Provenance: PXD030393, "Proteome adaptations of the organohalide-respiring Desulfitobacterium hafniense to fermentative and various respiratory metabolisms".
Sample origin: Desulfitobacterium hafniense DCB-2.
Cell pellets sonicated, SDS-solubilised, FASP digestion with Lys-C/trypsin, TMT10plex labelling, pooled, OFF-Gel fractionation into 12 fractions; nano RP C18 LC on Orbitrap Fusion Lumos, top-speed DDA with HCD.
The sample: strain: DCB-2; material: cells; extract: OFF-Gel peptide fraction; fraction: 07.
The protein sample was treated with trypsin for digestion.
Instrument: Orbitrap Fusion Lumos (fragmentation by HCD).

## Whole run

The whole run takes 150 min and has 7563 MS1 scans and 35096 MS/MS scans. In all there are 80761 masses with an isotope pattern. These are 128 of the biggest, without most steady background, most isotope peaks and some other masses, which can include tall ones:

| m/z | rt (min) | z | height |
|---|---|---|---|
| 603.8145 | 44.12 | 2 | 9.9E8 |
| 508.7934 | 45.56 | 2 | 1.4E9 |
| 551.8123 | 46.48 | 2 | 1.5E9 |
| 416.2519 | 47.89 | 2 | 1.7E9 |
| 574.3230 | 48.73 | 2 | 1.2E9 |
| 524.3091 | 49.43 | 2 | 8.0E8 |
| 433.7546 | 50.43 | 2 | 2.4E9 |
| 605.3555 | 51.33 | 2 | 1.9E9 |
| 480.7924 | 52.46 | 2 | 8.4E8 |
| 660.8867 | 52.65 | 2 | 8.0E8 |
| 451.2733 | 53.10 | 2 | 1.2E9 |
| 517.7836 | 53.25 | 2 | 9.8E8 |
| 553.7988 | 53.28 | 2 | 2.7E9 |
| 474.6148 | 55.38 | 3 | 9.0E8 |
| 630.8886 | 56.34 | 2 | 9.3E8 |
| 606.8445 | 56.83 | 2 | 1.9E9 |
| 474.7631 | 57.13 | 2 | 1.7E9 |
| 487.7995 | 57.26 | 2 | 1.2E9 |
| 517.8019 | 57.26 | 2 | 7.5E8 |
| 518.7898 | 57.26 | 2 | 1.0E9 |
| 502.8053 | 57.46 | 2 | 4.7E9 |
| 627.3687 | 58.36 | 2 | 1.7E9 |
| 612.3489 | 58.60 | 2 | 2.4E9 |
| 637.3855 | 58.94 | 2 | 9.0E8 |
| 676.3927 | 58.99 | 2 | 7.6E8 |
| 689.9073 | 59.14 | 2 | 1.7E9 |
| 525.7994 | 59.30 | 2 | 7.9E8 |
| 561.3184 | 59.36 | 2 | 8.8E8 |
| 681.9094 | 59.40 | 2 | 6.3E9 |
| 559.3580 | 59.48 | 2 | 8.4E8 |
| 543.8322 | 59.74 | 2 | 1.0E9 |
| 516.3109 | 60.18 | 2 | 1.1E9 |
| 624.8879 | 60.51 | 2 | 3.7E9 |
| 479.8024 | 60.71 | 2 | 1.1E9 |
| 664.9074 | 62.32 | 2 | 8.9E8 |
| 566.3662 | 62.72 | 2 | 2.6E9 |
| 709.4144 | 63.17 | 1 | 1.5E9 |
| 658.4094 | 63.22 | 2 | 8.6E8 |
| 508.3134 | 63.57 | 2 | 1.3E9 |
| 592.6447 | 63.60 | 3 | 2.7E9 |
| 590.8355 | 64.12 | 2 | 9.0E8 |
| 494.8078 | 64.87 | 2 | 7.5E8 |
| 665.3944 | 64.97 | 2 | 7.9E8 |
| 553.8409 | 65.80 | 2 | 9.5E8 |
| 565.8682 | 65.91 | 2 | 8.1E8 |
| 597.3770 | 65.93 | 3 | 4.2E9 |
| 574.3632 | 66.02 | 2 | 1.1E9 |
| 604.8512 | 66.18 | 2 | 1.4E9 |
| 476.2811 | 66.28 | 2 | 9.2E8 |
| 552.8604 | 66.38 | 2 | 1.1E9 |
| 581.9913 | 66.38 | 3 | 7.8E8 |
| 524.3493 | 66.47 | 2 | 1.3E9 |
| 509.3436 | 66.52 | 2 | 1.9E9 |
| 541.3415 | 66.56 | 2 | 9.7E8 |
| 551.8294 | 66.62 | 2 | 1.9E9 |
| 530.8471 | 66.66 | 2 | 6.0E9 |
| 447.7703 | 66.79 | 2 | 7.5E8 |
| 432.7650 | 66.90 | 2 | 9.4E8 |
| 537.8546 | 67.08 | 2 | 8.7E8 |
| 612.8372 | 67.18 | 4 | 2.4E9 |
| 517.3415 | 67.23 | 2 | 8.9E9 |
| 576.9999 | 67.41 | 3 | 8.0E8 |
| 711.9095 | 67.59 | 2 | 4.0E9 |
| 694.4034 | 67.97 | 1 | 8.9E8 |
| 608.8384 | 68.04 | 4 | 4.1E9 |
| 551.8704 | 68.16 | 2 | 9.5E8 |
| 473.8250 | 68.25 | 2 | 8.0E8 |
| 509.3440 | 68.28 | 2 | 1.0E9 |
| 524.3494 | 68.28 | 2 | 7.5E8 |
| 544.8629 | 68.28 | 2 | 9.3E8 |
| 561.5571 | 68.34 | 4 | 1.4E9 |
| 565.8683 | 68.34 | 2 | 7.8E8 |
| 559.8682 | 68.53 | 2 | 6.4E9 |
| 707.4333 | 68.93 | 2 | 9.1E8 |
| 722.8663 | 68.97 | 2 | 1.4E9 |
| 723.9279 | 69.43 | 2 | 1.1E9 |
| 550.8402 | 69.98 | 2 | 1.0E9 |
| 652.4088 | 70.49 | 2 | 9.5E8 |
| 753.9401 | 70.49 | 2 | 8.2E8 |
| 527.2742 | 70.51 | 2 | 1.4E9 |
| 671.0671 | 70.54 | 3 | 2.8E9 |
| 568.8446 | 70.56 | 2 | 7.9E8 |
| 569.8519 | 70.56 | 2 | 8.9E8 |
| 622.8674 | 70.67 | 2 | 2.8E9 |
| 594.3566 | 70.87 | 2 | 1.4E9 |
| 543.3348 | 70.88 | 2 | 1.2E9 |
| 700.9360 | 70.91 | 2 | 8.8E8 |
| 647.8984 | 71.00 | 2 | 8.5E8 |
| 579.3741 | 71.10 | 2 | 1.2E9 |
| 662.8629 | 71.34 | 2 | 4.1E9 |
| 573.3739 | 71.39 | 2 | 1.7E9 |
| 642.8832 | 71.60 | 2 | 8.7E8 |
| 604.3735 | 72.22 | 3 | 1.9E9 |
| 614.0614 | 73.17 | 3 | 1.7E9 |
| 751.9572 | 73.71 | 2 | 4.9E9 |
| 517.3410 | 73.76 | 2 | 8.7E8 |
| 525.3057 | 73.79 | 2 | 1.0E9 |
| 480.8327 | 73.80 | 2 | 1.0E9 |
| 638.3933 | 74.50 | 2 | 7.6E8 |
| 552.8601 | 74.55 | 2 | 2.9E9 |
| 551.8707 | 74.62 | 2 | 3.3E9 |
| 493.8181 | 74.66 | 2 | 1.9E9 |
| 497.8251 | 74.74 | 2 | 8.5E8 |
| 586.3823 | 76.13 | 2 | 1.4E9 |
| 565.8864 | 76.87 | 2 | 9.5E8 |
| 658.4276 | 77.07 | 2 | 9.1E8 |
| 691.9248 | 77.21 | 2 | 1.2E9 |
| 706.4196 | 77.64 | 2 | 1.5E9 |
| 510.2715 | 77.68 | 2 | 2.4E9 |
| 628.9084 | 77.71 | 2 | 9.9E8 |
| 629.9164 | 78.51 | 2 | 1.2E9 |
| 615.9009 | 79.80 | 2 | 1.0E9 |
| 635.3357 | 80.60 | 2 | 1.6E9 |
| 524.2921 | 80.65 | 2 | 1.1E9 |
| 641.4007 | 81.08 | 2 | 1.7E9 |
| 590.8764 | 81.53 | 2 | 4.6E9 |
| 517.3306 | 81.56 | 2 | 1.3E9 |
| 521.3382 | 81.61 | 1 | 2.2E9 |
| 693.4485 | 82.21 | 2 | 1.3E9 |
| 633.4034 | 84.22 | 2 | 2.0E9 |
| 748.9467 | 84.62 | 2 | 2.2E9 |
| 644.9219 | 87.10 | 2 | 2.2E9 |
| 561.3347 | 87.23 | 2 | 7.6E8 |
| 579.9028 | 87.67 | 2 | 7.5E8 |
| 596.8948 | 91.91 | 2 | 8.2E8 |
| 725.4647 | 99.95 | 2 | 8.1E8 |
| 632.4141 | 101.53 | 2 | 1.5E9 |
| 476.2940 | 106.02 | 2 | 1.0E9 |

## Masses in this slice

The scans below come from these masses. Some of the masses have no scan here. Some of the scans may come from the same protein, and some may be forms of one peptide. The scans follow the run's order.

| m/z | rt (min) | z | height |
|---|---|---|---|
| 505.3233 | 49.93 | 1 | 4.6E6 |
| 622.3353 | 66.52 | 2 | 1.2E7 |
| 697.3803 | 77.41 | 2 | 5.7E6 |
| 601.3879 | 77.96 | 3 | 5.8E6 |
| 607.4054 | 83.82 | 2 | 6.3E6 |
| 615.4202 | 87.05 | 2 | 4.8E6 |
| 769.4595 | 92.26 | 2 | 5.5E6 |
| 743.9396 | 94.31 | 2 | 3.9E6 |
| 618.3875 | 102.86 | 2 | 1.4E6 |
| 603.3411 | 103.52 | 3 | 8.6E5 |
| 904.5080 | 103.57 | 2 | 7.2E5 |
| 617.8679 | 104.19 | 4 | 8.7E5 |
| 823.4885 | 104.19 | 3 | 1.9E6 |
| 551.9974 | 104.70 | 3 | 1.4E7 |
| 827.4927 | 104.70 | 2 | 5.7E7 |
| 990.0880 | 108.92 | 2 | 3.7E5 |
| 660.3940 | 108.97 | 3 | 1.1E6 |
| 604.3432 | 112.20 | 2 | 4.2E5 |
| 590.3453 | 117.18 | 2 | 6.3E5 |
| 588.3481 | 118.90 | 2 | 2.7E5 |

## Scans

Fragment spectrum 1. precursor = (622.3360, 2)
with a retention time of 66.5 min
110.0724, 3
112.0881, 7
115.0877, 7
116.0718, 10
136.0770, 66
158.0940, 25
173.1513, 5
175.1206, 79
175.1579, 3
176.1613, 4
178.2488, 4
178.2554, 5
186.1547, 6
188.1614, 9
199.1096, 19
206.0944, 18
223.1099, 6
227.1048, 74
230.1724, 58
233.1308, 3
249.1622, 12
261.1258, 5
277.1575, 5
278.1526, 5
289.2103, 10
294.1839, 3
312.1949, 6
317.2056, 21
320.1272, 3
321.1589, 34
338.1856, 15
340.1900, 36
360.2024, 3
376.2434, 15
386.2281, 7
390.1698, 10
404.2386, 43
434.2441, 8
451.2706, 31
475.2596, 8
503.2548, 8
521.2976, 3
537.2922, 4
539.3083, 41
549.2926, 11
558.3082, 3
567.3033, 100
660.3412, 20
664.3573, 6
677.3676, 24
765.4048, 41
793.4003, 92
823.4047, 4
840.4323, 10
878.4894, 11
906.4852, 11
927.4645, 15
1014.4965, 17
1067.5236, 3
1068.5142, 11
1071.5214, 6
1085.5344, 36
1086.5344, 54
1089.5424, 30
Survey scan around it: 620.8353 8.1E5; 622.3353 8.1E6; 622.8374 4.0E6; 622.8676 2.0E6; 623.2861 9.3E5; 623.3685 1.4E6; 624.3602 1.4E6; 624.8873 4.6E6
Suggested sequence: (tmt)-SSYPEIYR 99%
Protein: AAA ATPase (Dhaf_2042, B8FRU1)
Peak labels: imm. R-NH3 at 112.0881 | imm. Y at 136.0770 | y1-NH3 at 158.0940 | y1 at 175.1206 | int PE-CO at 199.1096 | int PE at 227.1048 | cleaved tag at 230.1724 | int YP-CO at 233.1308 | int IY-CO at 249.1622 | int YP at 261.1258 | int IY at 277.1575 | a1 at 289.2103 | b1 at 317.2056 | y2-NH3 at 321.1589 | y2 at 338.1856 | int PEI at 340.1900 | a2 at 376.2434 | b2-H2O at 386.2281 | int YPE at 390.1698 | b2 at 404.2386 | y3-NH3 at 434.2441 | y3 at 451.2706 | int YPEI at 503.2548 | a3 at 539.3083 | b3-H2O at 549.2926 | b3 at 567.3033 | y5-NH3 at 660.3412 | b4 at 664.3573 | y5 at 677.3676 | a5 at 765.4048 | b5 at 793.4003 | y6-NH3 at 823.4047 | y6 at 840.4323 | a6 at 878.4894 | b6 at 906.4852 | y7 at 927.4645

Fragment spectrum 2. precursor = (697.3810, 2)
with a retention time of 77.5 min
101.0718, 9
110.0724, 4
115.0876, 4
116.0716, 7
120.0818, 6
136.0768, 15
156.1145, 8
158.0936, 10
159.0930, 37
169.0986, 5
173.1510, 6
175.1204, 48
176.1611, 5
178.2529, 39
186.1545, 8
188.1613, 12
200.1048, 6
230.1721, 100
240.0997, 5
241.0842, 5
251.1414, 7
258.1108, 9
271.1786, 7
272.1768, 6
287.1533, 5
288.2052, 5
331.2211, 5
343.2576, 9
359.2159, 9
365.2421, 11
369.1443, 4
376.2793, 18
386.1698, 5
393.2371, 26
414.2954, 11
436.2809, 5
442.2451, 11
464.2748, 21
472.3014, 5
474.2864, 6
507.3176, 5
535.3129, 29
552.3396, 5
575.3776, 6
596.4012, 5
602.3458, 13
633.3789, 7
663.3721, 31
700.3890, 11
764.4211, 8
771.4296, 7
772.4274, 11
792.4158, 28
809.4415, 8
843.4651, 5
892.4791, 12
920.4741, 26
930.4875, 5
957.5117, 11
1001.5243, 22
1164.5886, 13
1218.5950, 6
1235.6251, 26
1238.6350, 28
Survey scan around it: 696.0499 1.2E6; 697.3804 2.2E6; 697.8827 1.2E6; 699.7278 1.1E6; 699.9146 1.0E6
Suggested sequence: (tmt)-YAAQEQWLR 99%
Protein: Alpha-1,4 glucan phosphorylase (Dhaf_3199, B8G1G6)
Peak labels: imm. Q at 101.0718 | imm. Y at 136.0768 | y1-NH3 at 158.0936 | imm. W at 159.0930 | y1 at 175.1204 | int AQ at 200.1048 | cleaved tag at 230.1721 | int QE-H2O at 240.0997 | int QE at 258.1108 | y2-NH3 at 271.1786 | y2 at 288.2052 | a1 at 365.2421 | int QEQ at 386.1698 | b1 at 393.2371 | a2 at 436.2809 | b2 at 464.2748 | y3 at 474.2864 | a3 at 507.3176 | b3 at 535.3129 | y4 at 602.3458 | b4 at 663.3721 | a5 at 764.4211 | b5 at 792.4158 | a6 at 892.4791 | b6 at 920.4741 | y7 at 930.4875 | y8 at 1001.5243

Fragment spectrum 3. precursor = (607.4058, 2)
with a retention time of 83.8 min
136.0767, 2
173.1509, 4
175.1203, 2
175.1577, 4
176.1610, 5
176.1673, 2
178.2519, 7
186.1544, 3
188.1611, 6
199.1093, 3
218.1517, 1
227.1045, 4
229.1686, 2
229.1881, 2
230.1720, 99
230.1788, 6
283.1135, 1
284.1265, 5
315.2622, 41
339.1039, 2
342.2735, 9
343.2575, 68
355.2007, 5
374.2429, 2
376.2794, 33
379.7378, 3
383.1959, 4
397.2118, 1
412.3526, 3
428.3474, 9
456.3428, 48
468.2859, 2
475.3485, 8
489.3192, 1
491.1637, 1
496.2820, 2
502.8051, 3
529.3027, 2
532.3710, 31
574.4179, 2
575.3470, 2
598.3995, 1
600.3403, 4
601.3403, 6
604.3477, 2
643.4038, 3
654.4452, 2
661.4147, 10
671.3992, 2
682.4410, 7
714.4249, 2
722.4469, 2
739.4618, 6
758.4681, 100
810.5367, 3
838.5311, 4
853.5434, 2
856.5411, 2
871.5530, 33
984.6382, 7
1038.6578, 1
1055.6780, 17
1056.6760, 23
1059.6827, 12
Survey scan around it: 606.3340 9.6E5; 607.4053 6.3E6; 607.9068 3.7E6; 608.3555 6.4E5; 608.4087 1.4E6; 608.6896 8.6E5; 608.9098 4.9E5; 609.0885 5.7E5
Suggested sequence: (tmt)-ILPEGVK(tmt) 99%
Protein: AAA ATPase (Dhaf_2042, B8FRU1)
Peak labels: int PE-CO at 199.1093 | int PE at 227.1045 | cleaved tag at 230.1720 | int PEG at 284.1265 | a1 at 315.2622 | b1 at 343.2575 | y1 at 376.2794 | y5 2+ at 379.7378 | int PEGV at 383.1959 | int LPEG at 397.2118 | a2 at 428.3474 | b2 at 456.3428 | y2 at 475.3485 | y3 at 532.3710 | precursor-H2O 2+ at 598.3995 | y4-H2O at 643.4038 | a4 at 654.4452 | y4 at 661.4147 | b4 at 682.4410 | b5 at 739.4618 | y5 at 758.4681 | a6 at 810.5367 | b6 at 838.5311 | y6-H2O at 853.5434 | y6 at 871.5530

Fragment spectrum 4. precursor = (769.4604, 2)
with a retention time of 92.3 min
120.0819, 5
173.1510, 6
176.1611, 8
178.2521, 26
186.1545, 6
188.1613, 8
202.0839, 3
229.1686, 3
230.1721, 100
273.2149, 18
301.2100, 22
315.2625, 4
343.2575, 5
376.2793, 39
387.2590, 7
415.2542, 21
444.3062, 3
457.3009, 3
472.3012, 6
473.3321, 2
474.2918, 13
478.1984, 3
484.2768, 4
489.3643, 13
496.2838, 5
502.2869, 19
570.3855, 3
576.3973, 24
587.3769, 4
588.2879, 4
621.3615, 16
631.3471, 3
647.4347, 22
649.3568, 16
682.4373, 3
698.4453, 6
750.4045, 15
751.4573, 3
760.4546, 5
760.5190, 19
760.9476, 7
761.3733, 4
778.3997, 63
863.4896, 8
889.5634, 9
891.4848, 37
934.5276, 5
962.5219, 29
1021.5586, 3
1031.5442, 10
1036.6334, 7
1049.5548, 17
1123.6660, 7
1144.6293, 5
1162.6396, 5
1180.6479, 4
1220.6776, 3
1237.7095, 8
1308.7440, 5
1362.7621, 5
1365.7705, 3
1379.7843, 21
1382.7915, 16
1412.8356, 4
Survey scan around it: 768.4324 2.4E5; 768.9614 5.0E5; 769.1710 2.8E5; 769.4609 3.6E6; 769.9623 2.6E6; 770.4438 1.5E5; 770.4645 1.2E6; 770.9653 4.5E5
Suggested sequence: (tmt)-ANSFELASLK(tmt) 99%
Protein: pPIWI-RE three-gene island domain-containing protein (Dhaf_0646, B8FVS5)
Peak labels: imm. F at 120.0819 | int NS at 202.0839 | cleaved tag at 230.1721 | a1 at 273.2149 | b1 at 301.2100 | y1 at 376.2793 | a2 at 387.2590 | b2 at 415.2542 | a3 at 474.2918 | int NSFE at 478.1984 | b3-H2O at 484.2768 | y2 at 489.3643 | b3 at 502.2869 | y3 at 576.3973 | a4 at 621.3615 | b4-H2O at 631.3471 | y4 at 647.4347 | b4 at 649.3568 | a5 at 750.4045 | precursor-H2O 2+ at 760.4546 | y5 at 760.5190 | precursor-NH3 2+ at 760.9476 | b5-NH3 at 761.3733 | b5 at 778.3997 | a6 at 863.4896 | y6 at 889.5634 | b6 at 891.4848 | a7 at 934.5276 | b7 at 962.5219 | a8 at 1021.5586 | b8-H2O at 1031.5442 | y7 at 1036.6334 | b8 at 1049.5548 | y8 at 1123.6660 | b9-H2O at 1144.6293 | b9 at 1162.6396 | y9-NH3 at 1220.6776 | y9 at 1237.7095

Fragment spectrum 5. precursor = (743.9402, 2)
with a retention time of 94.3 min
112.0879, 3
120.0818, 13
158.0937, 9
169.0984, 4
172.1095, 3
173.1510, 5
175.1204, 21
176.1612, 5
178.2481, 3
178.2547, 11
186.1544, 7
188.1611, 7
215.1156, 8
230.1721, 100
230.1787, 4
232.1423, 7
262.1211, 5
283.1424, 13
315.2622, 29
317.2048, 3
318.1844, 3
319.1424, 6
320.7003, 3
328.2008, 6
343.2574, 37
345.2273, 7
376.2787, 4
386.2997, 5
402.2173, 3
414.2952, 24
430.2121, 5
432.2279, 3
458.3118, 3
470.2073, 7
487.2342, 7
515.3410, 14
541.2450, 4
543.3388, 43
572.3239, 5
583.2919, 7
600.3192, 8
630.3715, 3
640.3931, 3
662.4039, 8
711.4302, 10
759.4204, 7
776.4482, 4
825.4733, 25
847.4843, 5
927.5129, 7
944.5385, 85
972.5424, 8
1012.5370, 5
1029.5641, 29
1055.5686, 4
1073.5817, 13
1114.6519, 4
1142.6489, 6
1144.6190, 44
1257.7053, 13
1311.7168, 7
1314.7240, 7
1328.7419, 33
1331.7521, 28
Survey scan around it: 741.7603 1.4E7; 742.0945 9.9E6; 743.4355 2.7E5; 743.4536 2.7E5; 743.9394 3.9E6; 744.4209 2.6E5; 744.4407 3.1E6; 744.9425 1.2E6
Suggested sequence: (tmt)-IAEPANFGIIGR 99%
Protein: pPIWI-RE three-gene island domain-containing protein (Dhaf_0646, B8FVS5)
Peak labels: imm. R-NH3 at 112.0879 | imm. F at 120.0818 | y1-NH3 at 158.0937 | int PA at 169.0984 | y1 at 175.1204 | y2-NH3 at 215.1156 | cleaved tag at 230.1721 | y2 at 232.1423 | int NF at 262.1211 | int PAN at 283.1424 | a1 at 315.2622 | int FGI at 318.1844 | int NFG at 319.1424 | y3-NH3 at 328.2008 | b1 at 343.2574 | y3 at 345.2273 | a2 at 386.2997 | b2 at 414.2952 | int PANF at 430.2121 | int NFGI at 432.2279 | y4 at 458.3118 | int PANFG at 487.2342 | a3 at 515.3410 | b3 at 543.3388 | int PANFGI at 600.3192 | b4 at 640.3931 | y6 at 662.4039 | b5 at 711.4302 | y7-NH3 at 759.4204 | y7 at 776.4482 | b6 at 825.4733 | y8 at 847.4843 | y9-NH3 at 927.5129 | y9 at 944.5385 | b7 at 972.5424 | b8-NH3 at 1012.5370 | b8 at 1029.5641 | y10-H2O at 1055.5686 | y10 at 1073.5817 | a9 at 1114.6519 | b9 at 1142.6489 | y11 at 1144.6190

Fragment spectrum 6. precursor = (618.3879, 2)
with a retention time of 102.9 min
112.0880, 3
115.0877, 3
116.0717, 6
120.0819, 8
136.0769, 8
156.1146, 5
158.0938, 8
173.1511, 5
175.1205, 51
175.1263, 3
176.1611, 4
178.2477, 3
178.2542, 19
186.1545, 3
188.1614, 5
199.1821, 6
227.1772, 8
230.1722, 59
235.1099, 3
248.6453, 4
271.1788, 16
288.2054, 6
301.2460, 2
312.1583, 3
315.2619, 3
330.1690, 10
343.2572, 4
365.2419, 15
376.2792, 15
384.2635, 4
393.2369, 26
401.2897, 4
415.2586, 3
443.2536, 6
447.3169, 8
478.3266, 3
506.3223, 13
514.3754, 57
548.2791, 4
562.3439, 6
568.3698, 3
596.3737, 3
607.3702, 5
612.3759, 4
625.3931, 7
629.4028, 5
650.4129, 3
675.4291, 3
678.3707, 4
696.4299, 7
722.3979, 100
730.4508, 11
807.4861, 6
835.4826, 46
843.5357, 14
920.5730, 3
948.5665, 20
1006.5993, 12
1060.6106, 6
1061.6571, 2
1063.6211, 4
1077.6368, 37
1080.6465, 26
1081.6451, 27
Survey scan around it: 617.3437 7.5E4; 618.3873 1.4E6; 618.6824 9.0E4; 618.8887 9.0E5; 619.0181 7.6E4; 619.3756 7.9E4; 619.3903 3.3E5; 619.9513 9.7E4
Suggested sequence: (tmt)-YITDLIIR 99%
Protein: pPIWI-RE three-gene island domain-containing protein (Dhaf_0646, B8FVS5)
Peak labels: imm. R-NH3 at 112.0880 | imm. Y at 136.0769 | y1-NH3 at 158.0938 | y1 at 175.1205 | int LI-CO at 199.1821 | int LI at 227.1772 | cleaved tag at 230.1722 | y2-NH3 at 271.1788 | y2 at 288.2054 | int ITD-H2O at 312.1583 | int ITD at 330.1690 | a1 at 365.2419 | y3-NH3 at 384.2635 | b1 at 393.2369 | y3 at 401.2897 | int ITDL at 443.2536 | a2 at 478.3266 | b2 at 506.3223 | y4 at 514.3754 | b3 at 607.3702 | y5-NH3 at 612.3759 | y5 at 629.4028 | b4 at 722.3979 | y6 at 730.4508 | a5 at 807.4861 | b5 at 835.4826 | y7 at 843.5357 | a6 at 920.5730 | b6 at 948.5665 | b7 at 1061.6571

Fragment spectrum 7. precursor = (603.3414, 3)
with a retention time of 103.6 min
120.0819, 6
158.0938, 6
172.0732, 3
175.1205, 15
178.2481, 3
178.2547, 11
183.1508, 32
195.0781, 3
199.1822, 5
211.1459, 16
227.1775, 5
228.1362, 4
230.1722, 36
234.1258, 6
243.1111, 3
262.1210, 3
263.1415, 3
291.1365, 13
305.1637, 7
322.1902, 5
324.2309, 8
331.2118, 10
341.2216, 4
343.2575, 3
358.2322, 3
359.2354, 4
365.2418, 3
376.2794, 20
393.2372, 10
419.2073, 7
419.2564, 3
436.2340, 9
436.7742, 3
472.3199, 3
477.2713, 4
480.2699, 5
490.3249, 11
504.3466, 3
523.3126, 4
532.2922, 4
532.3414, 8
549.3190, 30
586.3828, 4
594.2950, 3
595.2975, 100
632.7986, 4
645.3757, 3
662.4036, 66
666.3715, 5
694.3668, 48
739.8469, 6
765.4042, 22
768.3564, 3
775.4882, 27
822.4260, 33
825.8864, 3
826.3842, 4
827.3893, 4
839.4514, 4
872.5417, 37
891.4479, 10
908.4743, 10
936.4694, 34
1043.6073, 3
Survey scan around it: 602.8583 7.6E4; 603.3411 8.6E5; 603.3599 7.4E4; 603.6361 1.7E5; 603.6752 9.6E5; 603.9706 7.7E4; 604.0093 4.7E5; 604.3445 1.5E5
Suggested sequence: (tmt)-YSDVAGNPIILNFR 99%
Protein: pPIWI-RE three-gene island domain-containing protein (Dhaf_0646, B8FVS5)
Peak labels: imm. F at 120.0819 | y1-NH3 at 158.0938 | int GN at 172.0732 | y1 at 175.1205 | int PI-CO at 183.1508 | int II-CO at 199.1822 | int PI at 211.1459 | int II at 227.1775 | int LN at 228.1362 | cleaved tag at 230.1722 | int NF-CO at 234.1258 | int AGN at 243.1111 | int NF at 262.1210 | y2-NH3 at 305.1637 | y2 at 322.1902 | int PII at 324.2309 | int ILN at 341.2216 | a1 at 365.2418 | b1 at 393.2372 | y3-NH3 at 419.2073 | y3 at 436.2340 | y7 2+ at 436.7742 | b2 at 480.2699 | y4-NH3 at 532.2922 | y4 at 549.3190 | b3 at 595.2975 | y5-NH3 at 645.3757 | y5 at 662.4036 | a4 at 666.3715 | b4 at 694.3668 | b5 at 765.4042 | y6 at 775.4882 | b6 at 822.4260 | y7 at 872.5417 | a7 at 908.4743 | b7 at 936.4694 | y9 at 1043.6073

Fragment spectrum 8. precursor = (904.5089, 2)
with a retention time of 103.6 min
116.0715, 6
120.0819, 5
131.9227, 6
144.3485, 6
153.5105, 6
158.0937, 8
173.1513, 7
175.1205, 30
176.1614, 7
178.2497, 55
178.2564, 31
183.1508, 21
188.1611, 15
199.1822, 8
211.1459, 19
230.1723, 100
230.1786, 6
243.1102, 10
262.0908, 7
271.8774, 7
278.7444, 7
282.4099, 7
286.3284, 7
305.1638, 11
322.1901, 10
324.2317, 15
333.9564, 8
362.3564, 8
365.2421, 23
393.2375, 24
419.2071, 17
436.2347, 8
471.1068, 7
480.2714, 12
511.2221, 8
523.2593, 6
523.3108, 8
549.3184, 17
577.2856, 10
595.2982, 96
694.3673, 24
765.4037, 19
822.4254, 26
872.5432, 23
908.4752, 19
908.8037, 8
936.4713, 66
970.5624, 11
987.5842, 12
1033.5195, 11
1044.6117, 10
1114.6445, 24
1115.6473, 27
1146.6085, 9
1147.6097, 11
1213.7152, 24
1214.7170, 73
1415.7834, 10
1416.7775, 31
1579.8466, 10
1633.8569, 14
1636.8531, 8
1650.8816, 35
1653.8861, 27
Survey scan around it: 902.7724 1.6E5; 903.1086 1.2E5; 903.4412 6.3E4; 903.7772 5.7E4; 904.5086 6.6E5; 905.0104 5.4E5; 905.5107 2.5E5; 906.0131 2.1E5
The same neutral mass as scan 7, in a different charge state and at about the same time. The peaks in common include scan 7's b5, b6, b7, y1, y2, y3, y4 and y7.
Suggested sequence: (tmt)-YSDVAGNPIILNFR 99%
Protein: pPIWI-RE three-gene island domain-containing protein (Dhaf_0646, B8FVS5)
Peak labels: imm. F at 120.0819 | y1-NH3 at 158.0937 | y1 at 175.1205 | int PI-CO at 183.1508 | int PI at 211.1459 | cleaved tag at 230.1723 | int AGN at 243.1102 | y2-NH3 at 305.1638 | y2 at 322.1901 | int PII at 324.2317 | a1 at 365.2421 | b1 at 393.2375 | y3-NH3 at 419.2071 | y3 at 436.2347 | b2 at 480.2714 | y4 at 549.3184 | b3-H2O at 577.2856 | b3 at 595.2982 | b4 at 694.3673 | b5 at 765.4037 | b6 at 822.4254 | y7 at 872.5432 | a7 at 908.4752 | b7 at 936.4713 | b8 at 1033.5195 | y10 at 1114.6445 | y10 isotope at 1115.6473 | b9 at 1146.6085 | b9 isotope at 1147.6097 | y11 at 1213.7152 | y13 at 1415.7834

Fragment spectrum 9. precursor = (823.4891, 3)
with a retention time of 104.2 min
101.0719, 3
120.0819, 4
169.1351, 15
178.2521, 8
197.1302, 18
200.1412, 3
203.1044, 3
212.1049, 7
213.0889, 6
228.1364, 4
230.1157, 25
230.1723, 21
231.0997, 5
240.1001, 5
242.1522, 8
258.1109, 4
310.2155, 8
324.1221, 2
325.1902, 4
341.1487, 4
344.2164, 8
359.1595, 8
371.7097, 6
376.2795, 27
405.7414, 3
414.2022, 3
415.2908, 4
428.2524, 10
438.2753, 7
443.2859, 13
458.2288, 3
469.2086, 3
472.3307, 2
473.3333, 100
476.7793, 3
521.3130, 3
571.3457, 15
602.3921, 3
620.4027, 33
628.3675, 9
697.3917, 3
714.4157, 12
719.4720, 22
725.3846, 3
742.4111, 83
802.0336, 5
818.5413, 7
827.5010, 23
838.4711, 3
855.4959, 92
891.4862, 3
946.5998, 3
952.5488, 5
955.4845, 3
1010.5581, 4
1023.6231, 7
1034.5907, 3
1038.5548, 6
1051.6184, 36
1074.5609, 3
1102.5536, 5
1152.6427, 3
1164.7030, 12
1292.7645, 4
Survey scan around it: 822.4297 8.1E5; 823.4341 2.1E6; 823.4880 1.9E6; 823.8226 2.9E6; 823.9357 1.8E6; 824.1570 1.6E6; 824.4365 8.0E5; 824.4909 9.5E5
Suggested sequence: (tmt)-NVQGNIPVIQTEQVVFPK(tmt) 99%
Protein: pPIWI-RE three-gene island domain-containing protein (Dhaf_0646, B8FVS5)
Peak labels: imm. Q at 101.0719 | imm. F at 120.0819 | int PV-CO at 169.1351 | int PV at 197.1302 | int VQ-CO at 200.1412 | int TE-CO at 203.1044 | int QT-H2O at 212.1049 | int TE-H2O at 213.0889 | int VQ at 228.1364 | int QT at 230.1157 | cleaved tag at 230.1723 | int TE at 231.0997 | int EQ-H2O at 240.1001 | int IQ at 242.1522 | int EQ at 258.1109 | int IPV at 310.2155 | int NIP at 325.1902 | int QTE-H2O at 341.1487 | b1 at 344.2164 | int QTE at 359.1595 | y1 at 376.2795 | a2 at 415.2908 | int PVIQ at 438.2753 | b2 at 443.2859 | int TEQV at 458.2288 | y2 at 473.3333 | b3 at 571.3457 | y3-H2O at 602.3921 | y3 at 620.4027 | b4 at 628.3675 | a5 at 714.4157 | y4 at 719.4720 | b5-NH3 at 725.3846 | b5 at 742.4111 | y5 at 818.5413 | a6 at 827.5010 | b6-NH3 at 838.4711 | b6 at 855.4959 | y6 at 946.5998 | b7 at 952.5488 | a8 at 1023.6231 | b8-NH3 at 1034.5907 | b8 at 1051.6184 | b9 at 1164.7030 | b10 at 1292.7645

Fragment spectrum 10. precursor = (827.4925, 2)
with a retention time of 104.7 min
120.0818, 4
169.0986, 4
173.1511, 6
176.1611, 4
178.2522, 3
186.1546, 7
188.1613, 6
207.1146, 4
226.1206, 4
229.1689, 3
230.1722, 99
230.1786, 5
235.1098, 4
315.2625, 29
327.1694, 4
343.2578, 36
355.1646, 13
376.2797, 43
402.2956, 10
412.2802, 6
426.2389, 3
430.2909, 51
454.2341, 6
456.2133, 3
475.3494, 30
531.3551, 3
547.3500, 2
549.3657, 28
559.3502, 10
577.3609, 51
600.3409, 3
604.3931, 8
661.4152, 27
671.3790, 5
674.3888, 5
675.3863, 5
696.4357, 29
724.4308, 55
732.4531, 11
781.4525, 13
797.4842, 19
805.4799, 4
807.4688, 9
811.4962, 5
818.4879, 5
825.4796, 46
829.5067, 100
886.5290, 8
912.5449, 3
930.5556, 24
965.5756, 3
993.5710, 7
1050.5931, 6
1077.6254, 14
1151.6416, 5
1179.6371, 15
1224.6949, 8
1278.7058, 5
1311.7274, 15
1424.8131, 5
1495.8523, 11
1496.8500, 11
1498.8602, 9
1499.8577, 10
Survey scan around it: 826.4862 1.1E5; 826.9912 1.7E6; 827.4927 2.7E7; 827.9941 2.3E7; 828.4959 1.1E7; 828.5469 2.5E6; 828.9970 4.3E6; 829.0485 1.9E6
Suggested sequence: (tmt)-LSFFTPAGEVK(tmt) 99%
Protein: Oligopeptide/dipeptide ABC transporter, ATPase subunit (Dhaf_3018, B8FZY0)
Peak labels: imm. F at 120.0818 | int PA at 169.0986 | int SF-CO at 207.1146 | int PAG at 226.1206 | cleaved tag at 230.1722 | int SF at 235.1098 | a1 at 315.2625 | int TPAG at 327.1694 | b1 at 343.2578 | int PAGE at 355.1646 | y1 at 376.2797 | a2 at 402.2956 | b2-H2O at 412.2802 | b2 at 430.2909 | int PAGEV at 454.2341 | y2 at 475.3494 | a3 at 549.3657 | b3-H2O at 559.3502 | b3 at 577.3609 | y3 at 604.3931 | y4 at 661.4152 | a4 at 696.4357 | b4 at 724.4308 | y5 at 732.4531 | a5 at 797.4842 | b5-H2O at 807.4688 | y6-H2O at 811.4962 | precursor-H2O 2+ at 818.4879 | b5 at 825.4796 | y6 at 829.5067 | y7-H2O at 912.5449 | y7 at 930.5556 | a7 at 965.5756 | b7 at 993.5710 | b8 at 1050.5931 | y8 at 1077.6254 | a9 at 1151.6416 | b9 at 1179.6371 | y9 at 1224.6949 | b10 at 1278.7058 | y10 at 1311.7274

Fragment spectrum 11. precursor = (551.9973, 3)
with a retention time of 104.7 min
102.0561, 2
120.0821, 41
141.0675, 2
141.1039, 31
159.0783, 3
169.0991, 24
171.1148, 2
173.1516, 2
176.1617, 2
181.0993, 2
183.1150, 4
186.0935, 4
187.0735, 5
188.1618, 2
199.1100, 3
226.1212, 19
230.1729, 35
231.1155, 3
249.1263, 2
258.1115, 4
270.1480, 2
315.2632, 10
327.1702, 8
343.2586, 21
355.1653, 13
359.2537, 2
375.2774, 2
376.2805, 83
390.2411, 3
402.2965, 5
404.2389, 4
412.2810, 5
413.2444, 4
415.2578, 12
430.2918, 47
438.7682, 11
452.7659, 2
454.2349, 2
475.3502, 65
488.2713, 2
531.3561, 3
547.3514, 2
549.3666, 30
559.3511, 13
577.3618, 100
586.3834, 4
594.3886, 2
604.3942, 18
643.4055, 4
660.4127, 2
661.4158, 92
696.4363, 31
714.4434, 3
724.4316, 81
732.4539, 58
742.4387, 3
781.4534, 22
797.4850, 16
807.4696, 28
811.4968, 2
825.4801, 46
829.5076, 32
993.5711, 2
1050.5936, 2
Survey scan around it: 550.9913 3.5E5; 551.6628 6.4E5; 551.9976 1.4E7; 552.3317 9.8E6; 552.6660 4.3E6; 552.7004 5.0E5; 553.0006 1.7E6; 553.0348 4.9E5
The same neutral mass as scan 10, in a different charge state and at about the same time. Shared peaks include scan 10's b7, b8, y1, y2, y3, y4, y5 and y6.
Suggested sequence: (tmt)-LSFFTPAGEVK(tmt) 99%
Protein: Oligopeptide/dipeptide ABC transporter, ATPase subunit (Dhaf_3018, B8FZY0)
Peak labels: imm. E at 102.0561 | imm. F at 120.0821 | int PA-CO at 141.1039 | int GE-CO at 159.0783 | int PA at 169.0991 | int TP-CO at 171.1148 | int TP-H2O at 181.0993 | int GE at 187.0735 | int TP at 199.1100 | int PAG at 226.1212 | cleaved tag at 230.1729 | int FT-H2O at 231.1155 | int FT at 249.1263 | int AGE at 258.1115 | int TPA at 270.1480 | a1 at 315.2632 | int TPAG at 327.1702 | b1 at 343.2586 | int PAGE at 355.1653 | y1-NH3 at 359.2537 | y1 at 376.2805 | a2 at 402.2965 | b2-H2O at 412.2810 | y6 2+ at 415.2578 | b2 at 430.2918 | int PAGEV at 454.2349 | y2 at 475.3502 | a3 at 549.3666 | b3-H2O at 559.3511 | b3 at 577.3618 | y3-H2O at 586.3834 | y3 at 604.3942 | y4-H2O at 643.4055 | y4 at 661.4158 | a4 at 696.4363 | y5-H2O at 714.4434 | b4 at 724.4316 | y5 at 732.4539 | a5 at 797.4850 | b5-H2O at 807.4696 | y6-H2O at 811.4968 | b5 at 825.4801 | y6 at 829.5076 | b7 at 993.5711 | b8 at 1050.5936

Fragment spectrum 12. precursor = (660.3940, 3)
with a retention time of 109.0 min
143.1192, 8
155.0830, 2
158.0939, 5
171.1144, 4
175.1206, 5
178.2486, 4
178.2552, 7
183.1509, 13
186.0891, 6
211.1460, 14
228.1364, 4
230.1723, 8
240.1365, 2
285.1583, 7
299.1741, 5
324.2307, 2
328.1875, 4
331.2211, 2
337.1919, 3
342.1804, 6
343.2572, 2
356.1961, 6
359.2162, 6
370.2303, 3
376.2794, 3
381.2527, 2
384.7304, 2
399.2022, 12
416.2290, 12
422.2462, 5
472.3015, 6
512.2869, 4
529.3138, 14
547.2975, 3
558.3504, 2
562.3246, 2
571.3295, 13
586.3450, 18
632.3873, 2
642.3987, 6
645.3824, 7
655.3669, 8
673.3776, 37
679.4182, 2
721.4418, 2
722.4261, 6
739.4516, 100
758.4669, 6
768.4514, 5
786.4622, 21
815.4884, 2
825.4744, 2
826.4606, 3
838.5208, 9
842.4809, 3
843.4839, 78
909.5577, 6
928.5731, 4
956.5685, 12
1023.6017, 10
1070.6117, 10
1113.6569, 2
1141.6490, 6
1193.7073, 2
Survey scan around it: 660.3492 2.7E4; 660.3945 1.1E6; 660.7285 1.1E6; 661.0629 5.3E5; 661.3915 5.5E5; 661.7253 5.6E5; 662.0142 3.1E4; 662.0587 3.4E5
Suggested sequence: (tmt)-ELNSLGINAVPLIGPSR 99%
Protein: pPIWI-RE three-gene island domain-containing protein (Dhaf_0646, B8FVS5)
Peak labels: int LG-CO at 143.1192 | int GP at 155.0830 | y1-NH3 at 158.0939 | int LG at 171.1144 | y1 at 175.1206 | int PL-CO at 183.1509 | int NA at 186.0891 | int PL at 211.1460 | int LN at 228.1364 | cleaved tag at 230.1723 | int GIN at 285.1583 | int INA at 299.1741 | int PLI at 324.2307 | a1 at 331.2211 | y3-NH3 at 342.1804 | int GINA at 356.1961 | b1 at 359.2162 | y7 2+ at 370.2303 | int AVPL at 381.2527 | y4-NH3 at 399.2022 | y4 at 416.2290 | b2 at 472.3015 | y5-NH3 at 512.2869 | y5 at 529.3138 | a3 at 558.3504 | b3 at 586.3450 | y6 at 642.3987 | y13-NH3 2+ at 645.3824 | b4-H2O at 655.3669 | b4 at 673.3776 | y7-H2O at 721.4418 | y7-NH3 at 722.4261 | y7 at 739.4516 | a5 at 758.4669 | b5-H2O at 768.4514 | b5 at 786.4622 | a6 at 815.4884 | b6-H2O at 825.4744 | b6-NH3 at 826.4606 | y8 at 838.5208 | b6 at 843.4839 | y9 at 909.5577 | a7 at 928.5731 | b7 at 956.5685 | y10 at 1023.6017 | b8 at 1070.6117 | a9 at 1113.6569 | b9 at 1141.6490 | y12 at 1193.7073

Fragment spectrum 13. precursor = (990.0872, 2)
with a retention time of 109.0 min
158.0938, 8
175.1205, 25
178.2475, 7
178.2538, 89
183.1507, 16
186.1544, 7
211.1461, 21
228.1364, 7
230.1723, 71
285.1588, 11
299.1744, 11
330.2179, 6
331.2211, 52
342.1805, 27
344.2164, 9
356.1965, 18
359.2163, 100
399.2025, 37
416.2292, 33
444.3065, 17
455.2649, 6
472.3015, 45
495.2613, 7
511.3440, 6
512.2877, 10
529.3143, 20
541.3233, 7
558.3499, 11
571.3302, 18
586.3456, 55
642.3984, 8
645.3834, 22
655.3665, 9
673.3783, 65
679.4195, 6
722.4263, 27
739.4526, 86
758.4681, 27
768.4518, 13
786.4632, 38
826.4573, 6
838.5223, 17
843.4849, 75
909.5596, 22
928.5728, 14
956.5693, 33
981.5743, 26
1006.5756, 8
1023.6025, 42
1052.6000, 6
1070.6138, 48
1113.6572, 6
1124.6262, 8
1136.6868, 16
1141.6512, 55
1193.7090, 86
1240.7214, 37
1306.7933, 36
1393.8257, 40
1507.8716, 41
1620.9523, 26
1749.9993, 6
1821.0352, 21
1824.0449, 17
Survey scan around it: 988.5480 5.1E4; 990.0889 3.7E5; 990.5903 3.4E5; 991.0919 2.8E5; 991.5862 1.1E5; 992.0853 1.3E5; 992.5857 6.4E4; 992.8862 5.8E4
The same neutral mass as scan 12, in a different charge state and at about the same time. Recurring here: scan 12's y4, y5, y6, y7, y8, y9, y10 and y12.
Suggested sequence: (tmt)-ELNSLGINAVPLIGPSR 99%
Protein: pPIWI-RE three-gene island domain-containing protein (Dhaf_0646, B8FVS5)
Peak labels: y1-NH3 at 158.0938 | y1 at 175.1205 | int PL-CO at 183.1507 | int PL at 211.1461 | int LN at 228.1364 | cleaved tag at 230.1723 | int GIN at 285.1588 | int INA at 299.1744 | a1 at 331.2211 | y3-NH3 at 342.1805 | int GINA at 356.1965 | b1 at 359.2163 | y4-NH3 at 399.2025 | y4 at 416.2292 | a2 at 444.3065 | b2 at 472.3015 | y5-NH3 at 512.2877 | y5 at 529.3143 | a3 at 558.3499 | b3 at 586.3456 | y6 at 642.3984 | y13-NH3 2+ at 645.3834 | b4-H2O at 655.3665 | b4 at 673.3783 | y7-NH3 at 722.4263 | y7 at 739.4526 | a5 at 758.4681 | b5-H2O at 768.4518 | b5 at 786.4632 | b6-NH3 at 826.4573 | y8 at 838.5223 | b6 at 843.4849 | y9 at 909.5596 | a7 at 928.5728 | b7 at 956.5693 | precursor-NH3 2+ at 981.5743 | y10-NH3 at 1006.5756 | y10 at 1023.6025 | b8-H2O at 1052.6000 | b8 at 1070.6138 | a9 at 1113.6572 | b9-NH3 at 1124.6262 | y11 at 1136.6868 | b9 at 1141.6512 | y12 at 1193.7090 | b10 at 1240.7214 | y13 at 1306.7933 | y14 at 1393.8257 | y15 at 1507.8716 | b14 at 1620.9523

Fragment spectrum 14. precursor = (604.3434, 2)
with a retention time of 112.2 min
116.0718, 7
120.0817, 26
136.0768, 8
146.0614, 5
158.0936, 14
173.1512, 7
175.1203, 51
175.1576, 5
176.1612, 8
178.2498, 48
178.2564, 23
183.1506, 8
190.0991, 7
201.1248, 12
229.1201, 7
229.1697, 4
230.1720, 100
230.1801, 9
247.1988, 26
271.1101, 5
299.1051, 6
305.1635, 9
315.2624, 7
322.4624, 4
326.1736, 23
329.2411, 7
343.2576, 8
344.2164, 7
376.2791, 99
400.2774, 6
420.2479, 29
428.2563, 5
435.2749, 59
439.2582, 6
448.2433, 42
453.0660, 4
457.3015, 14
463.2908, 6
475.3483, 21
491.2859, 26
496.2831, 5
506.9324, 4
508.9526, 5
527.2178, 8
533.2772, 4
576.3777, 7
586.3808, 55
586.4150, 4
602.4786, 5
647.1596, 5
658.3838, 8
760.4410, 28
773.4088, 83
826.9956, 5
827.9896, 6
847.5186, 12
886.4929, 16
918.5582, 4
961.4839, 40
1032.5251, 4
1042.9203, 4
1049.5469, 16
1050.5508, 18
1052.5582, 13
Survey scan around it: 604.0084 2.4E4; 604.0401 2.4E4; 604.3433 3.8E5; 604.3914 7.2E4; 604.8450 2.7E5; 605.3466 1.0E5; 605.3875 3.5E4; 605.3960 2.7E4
Suggested sequence: (tmt)-W(diox)PLDLFR 90%
Protein: Alpha-1,4 glucan phosphorylase (Dhaf_3199, B8G1G6)
Peak labels: imm. F at 120.0817 | y1-NH3 at 158.0936 | y1 at 175.1203 | cleaved tag at 230.1720 | y2-NH3 at 305.1635 | int PLD at 326.1736 | a1 at 420.2479 | y3 at 435.2749 | int PLDL at 439.2582 | b1 at 448.2433 | y4-NH3 at 533.2772 | b3 at 658.3838 | y6 at 760.4410 | b4 at 773.4088 | b5 at 886.4929

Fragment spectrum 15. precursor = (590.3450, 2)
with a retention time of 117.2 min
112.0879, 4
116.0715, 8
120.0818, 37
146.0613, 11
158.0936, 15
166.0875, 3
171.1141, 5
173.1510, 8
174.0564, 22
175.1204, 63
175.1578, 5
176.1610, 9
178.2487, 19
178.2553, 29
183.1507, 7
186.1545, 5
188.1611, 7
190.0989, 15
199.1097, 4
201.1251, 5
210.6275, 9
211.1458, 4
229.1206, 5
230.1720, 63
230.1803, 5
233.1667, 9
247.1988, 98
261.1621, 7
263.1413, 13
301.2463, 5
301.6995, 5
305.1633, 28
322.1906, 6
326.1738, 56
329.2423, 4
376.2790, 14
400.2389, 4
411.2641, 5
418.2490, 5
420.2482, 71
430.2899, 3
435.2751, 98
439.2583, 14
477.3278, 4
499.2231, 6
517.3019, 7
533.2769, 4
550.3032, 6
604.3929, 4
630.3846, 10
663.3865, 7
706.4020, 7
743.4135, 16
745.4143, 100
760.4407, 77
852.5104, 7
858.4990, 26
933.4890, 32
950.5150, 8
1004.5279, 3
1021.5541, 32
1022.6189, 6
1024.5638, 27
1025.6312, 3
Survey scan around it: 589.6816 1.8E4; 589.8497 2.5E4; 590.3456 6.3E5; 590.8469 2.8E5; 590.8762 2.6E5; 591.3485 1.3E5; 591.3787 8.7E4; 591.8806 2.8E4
Against scan 14, the neutral mass is about 28.00 Da lighter. Recurring here: that scan's y1, y3 and y6. Moved by the same mass: scan 14's b1 to 420.2482, b3 to 630.3846, b4 to 745.4143, b5 to 858.4990.
Suggested sequence: (tmt)-W(kyn)PLDLFR 90%
Protein: Alpha-1,4 glucan phosphorylase (Dhaf_3199, B8G1G6)
Peak labels: imm. R-NH3 at 112.0879 | imm. F at 120.0818 | y1-NH3 at 158.0936 | y1 at 175.1204 | int PL-CO at 183.1507 | int LD-CO at 201.1251 | int PL at 211.1458 | int LD at 229.1206 | cleaved tag at 230.1720 | int LF-CO at 233.1667 | int LF at 261.1621 | y2-NH3 at 305.1633 | y2 at 322.1906 | int PLD at 326.1738 | y3-NH3 at 418.2490 | b1 at 420.2482 | y3 at 435.2751 | int PLDL at 439.2583 | b2 at 517.3019 | y4-NH3 at 533.2769 | y4 at 550.3032 | b3 at 630.3846 | y5 at 663.3865 | y6-NH3 at 743.4135 | b4 at 745.4143 | y6 at 760.4407 | b5 at 858.4990

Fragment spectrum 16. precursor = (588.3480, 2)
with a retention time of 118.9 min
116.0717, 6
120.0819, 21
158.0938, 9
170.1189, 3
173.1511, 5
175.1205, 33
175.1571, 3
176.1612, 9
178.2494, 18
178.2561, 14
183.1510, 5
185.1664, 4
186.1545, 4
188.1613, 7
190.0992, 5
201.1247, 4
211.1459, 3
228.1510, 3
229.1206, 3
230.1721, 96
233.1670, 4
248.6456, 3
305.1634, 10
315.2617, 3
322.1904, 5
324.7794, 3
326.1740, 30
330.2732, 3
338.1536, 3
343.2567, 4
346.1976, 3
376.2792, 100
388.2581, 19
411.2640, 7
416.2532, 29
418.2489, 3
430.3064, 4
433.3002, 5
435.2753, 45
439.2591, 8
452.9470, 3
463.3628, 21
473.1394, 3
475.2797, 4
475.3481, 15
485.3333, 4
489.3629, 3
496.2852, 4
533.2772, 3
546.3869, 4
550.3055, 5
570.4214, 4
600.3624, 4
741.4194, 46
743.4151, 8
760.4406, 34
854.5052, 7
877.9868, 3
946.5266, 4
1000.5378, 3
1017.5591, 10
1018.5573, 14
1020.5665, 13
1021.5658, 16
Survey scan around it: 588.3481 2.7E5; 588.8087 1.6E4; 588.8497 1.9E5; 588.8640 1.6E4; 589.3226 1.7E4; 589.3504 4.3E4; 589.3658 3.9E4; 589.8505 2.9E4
Compared with scan 15, this peptide measures about 3.99 Da lighter. The peaks in common include that scan's y1, y2, y3, y4 and y6. Shifted by that mass: scan 15's b1 to 416.2532, b4 to 741.4194, b5 to 854.5052.
Suggested sequence: (tmt)-WPLDLFR 99%
Protein: Alpha-1,4 glucan phosphorylase (Dhaf_3199, B8G1G6)
Peak labels: imm. F at 120.0819 | y1-NH3 at 158.0938 | y1 at 175.1205 | cleaved tag at 230.1721 | y2-NH3 at 305.1634 | y2 at 322.1904 | int PLD at 326.1740 | a1 at 388.2581 | b1 at 416.2532 | y3-NH3 at 418.2489 | y3 at 435.2753 | int PLDL at 439.2591 | y4-NH3 at 533.2772 | y4 at 550.3055 | b4 at 741.4194 | y6-NH3 at 743.4151 | y6 at 760.4406 | b5 at 854.5052

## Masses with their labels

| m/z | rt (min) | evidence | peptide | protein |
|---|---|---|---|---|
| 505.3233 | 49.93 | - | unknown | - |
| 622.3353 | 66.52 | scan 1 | (tmt)-SSYPEIYR | AAA ATPase (B8FRU1) |
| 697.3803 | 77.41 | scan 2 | (tmt)-YAAQEQWLR | Alpha-1,4 glucan phosphorylase (B8G1G6) |
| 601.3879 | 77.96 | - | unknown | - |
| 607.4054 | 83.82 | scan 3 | (tmt)-ILPEGVK(tmt) | AAA ATPase (B8FRU1) |
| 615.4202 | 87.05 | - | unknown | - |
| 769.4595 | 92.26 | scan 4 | (tmt)-ANSFELASLK(tmt) | pPIWI-RE three-gene island domain-containing protein (B8FVS5) |
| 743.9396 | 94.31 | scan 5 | (tmt)-IAEPANFGIIGR | pPIWI-RE three-gene island domain-containing protein (B8FVS5) |
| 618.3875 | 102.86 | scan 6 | (tmt)-YITDLIIR | pPIWI-RE three-gene island domain-containing protein (B8FVS5) |
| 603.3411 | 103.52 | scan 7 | (tmt)-YSDVAGNPIILNFR | pPIWI-RE three-gene island domain-containing protein (B8FVS5) |
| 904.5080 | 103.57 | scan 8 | (tmt)-YSDVAGNPIILNFR | pPIWI-RE three-gene island domain-containing protein (B8FVS5) |
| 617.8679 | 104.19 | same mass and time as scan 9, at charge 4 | (tmt)-NVQGNIPVIQTEQVVFPK(tmt) | pPIWI-RE three-gene island domain-containing protein (B8FVS5) |
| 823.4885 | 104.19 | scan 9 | (tmt)-NVQGNIPVIQTEQVVFPK(tmt) | pPIWI-RE three-gene island domain-containing protein (B8FVS5) |
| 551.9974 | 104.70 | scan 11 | (tmt)-LSFFTPAGEVK(tmt) | Oligopeptide/dipeptide ABC transporter, ATPase subunit (B8FZY0) |
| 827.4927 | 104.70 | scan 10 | (tmt)-LSFFTPAGEVK(tmt) | Oligopeptide/dipeptide ABC transporter, ATPase subunit (B8FZY0) |
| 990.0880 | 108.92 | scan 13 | (tmt)-ELNSLGINAVPLIGPSR | pPIWI-RE three-gene island domain-containing protein (B8FVS5) |
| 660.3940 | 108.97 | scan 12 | (tmt)-ELNSLGINAVPLIGPSR | pPIWI-RE three-gene island domain-containing protein (B8FVS5) |
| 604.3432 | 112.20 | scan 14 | (tmt)-W(diox)PLDLFR | Alpha-1,4 glucan phosphorylase (B8G1G6) |
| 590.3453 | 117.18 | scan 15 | (tmt)-W(kyn)PLDLFR | Alpha-1,4 glucan phosphorylase (B8G1G6) |
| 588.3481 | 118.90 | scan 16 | (tmt)-WPLDLFR | Alpha-1,4 glucan phosphorylase (B8G1G6) |

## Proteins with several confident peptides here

- Scans 1 and 3: 2 peptides of AAA ATPase (Dhaf_2042, B8FRU1). These scans cover residues 151-157 and 369-376 of its 396 residues.
- Scans 2, 14, 15 and 16: 2 peptides of Alpha-1,4 glucan phosphorylase (Dhaf_3199, B8G1G6). These scans cover residues 367-373 and 769-777 of its 811 residues.
- Scans 4, 5, 6, 7, 8, 9, 12 and 13: 6 peptides of pPIWI-RE three-gene island domain-containing protein (Dhaf_0646, B8FVS5). These scans cover residues 31-38, 70-81, 169-186, 219-228, 284-300 and 466-479 of its 1025 residues.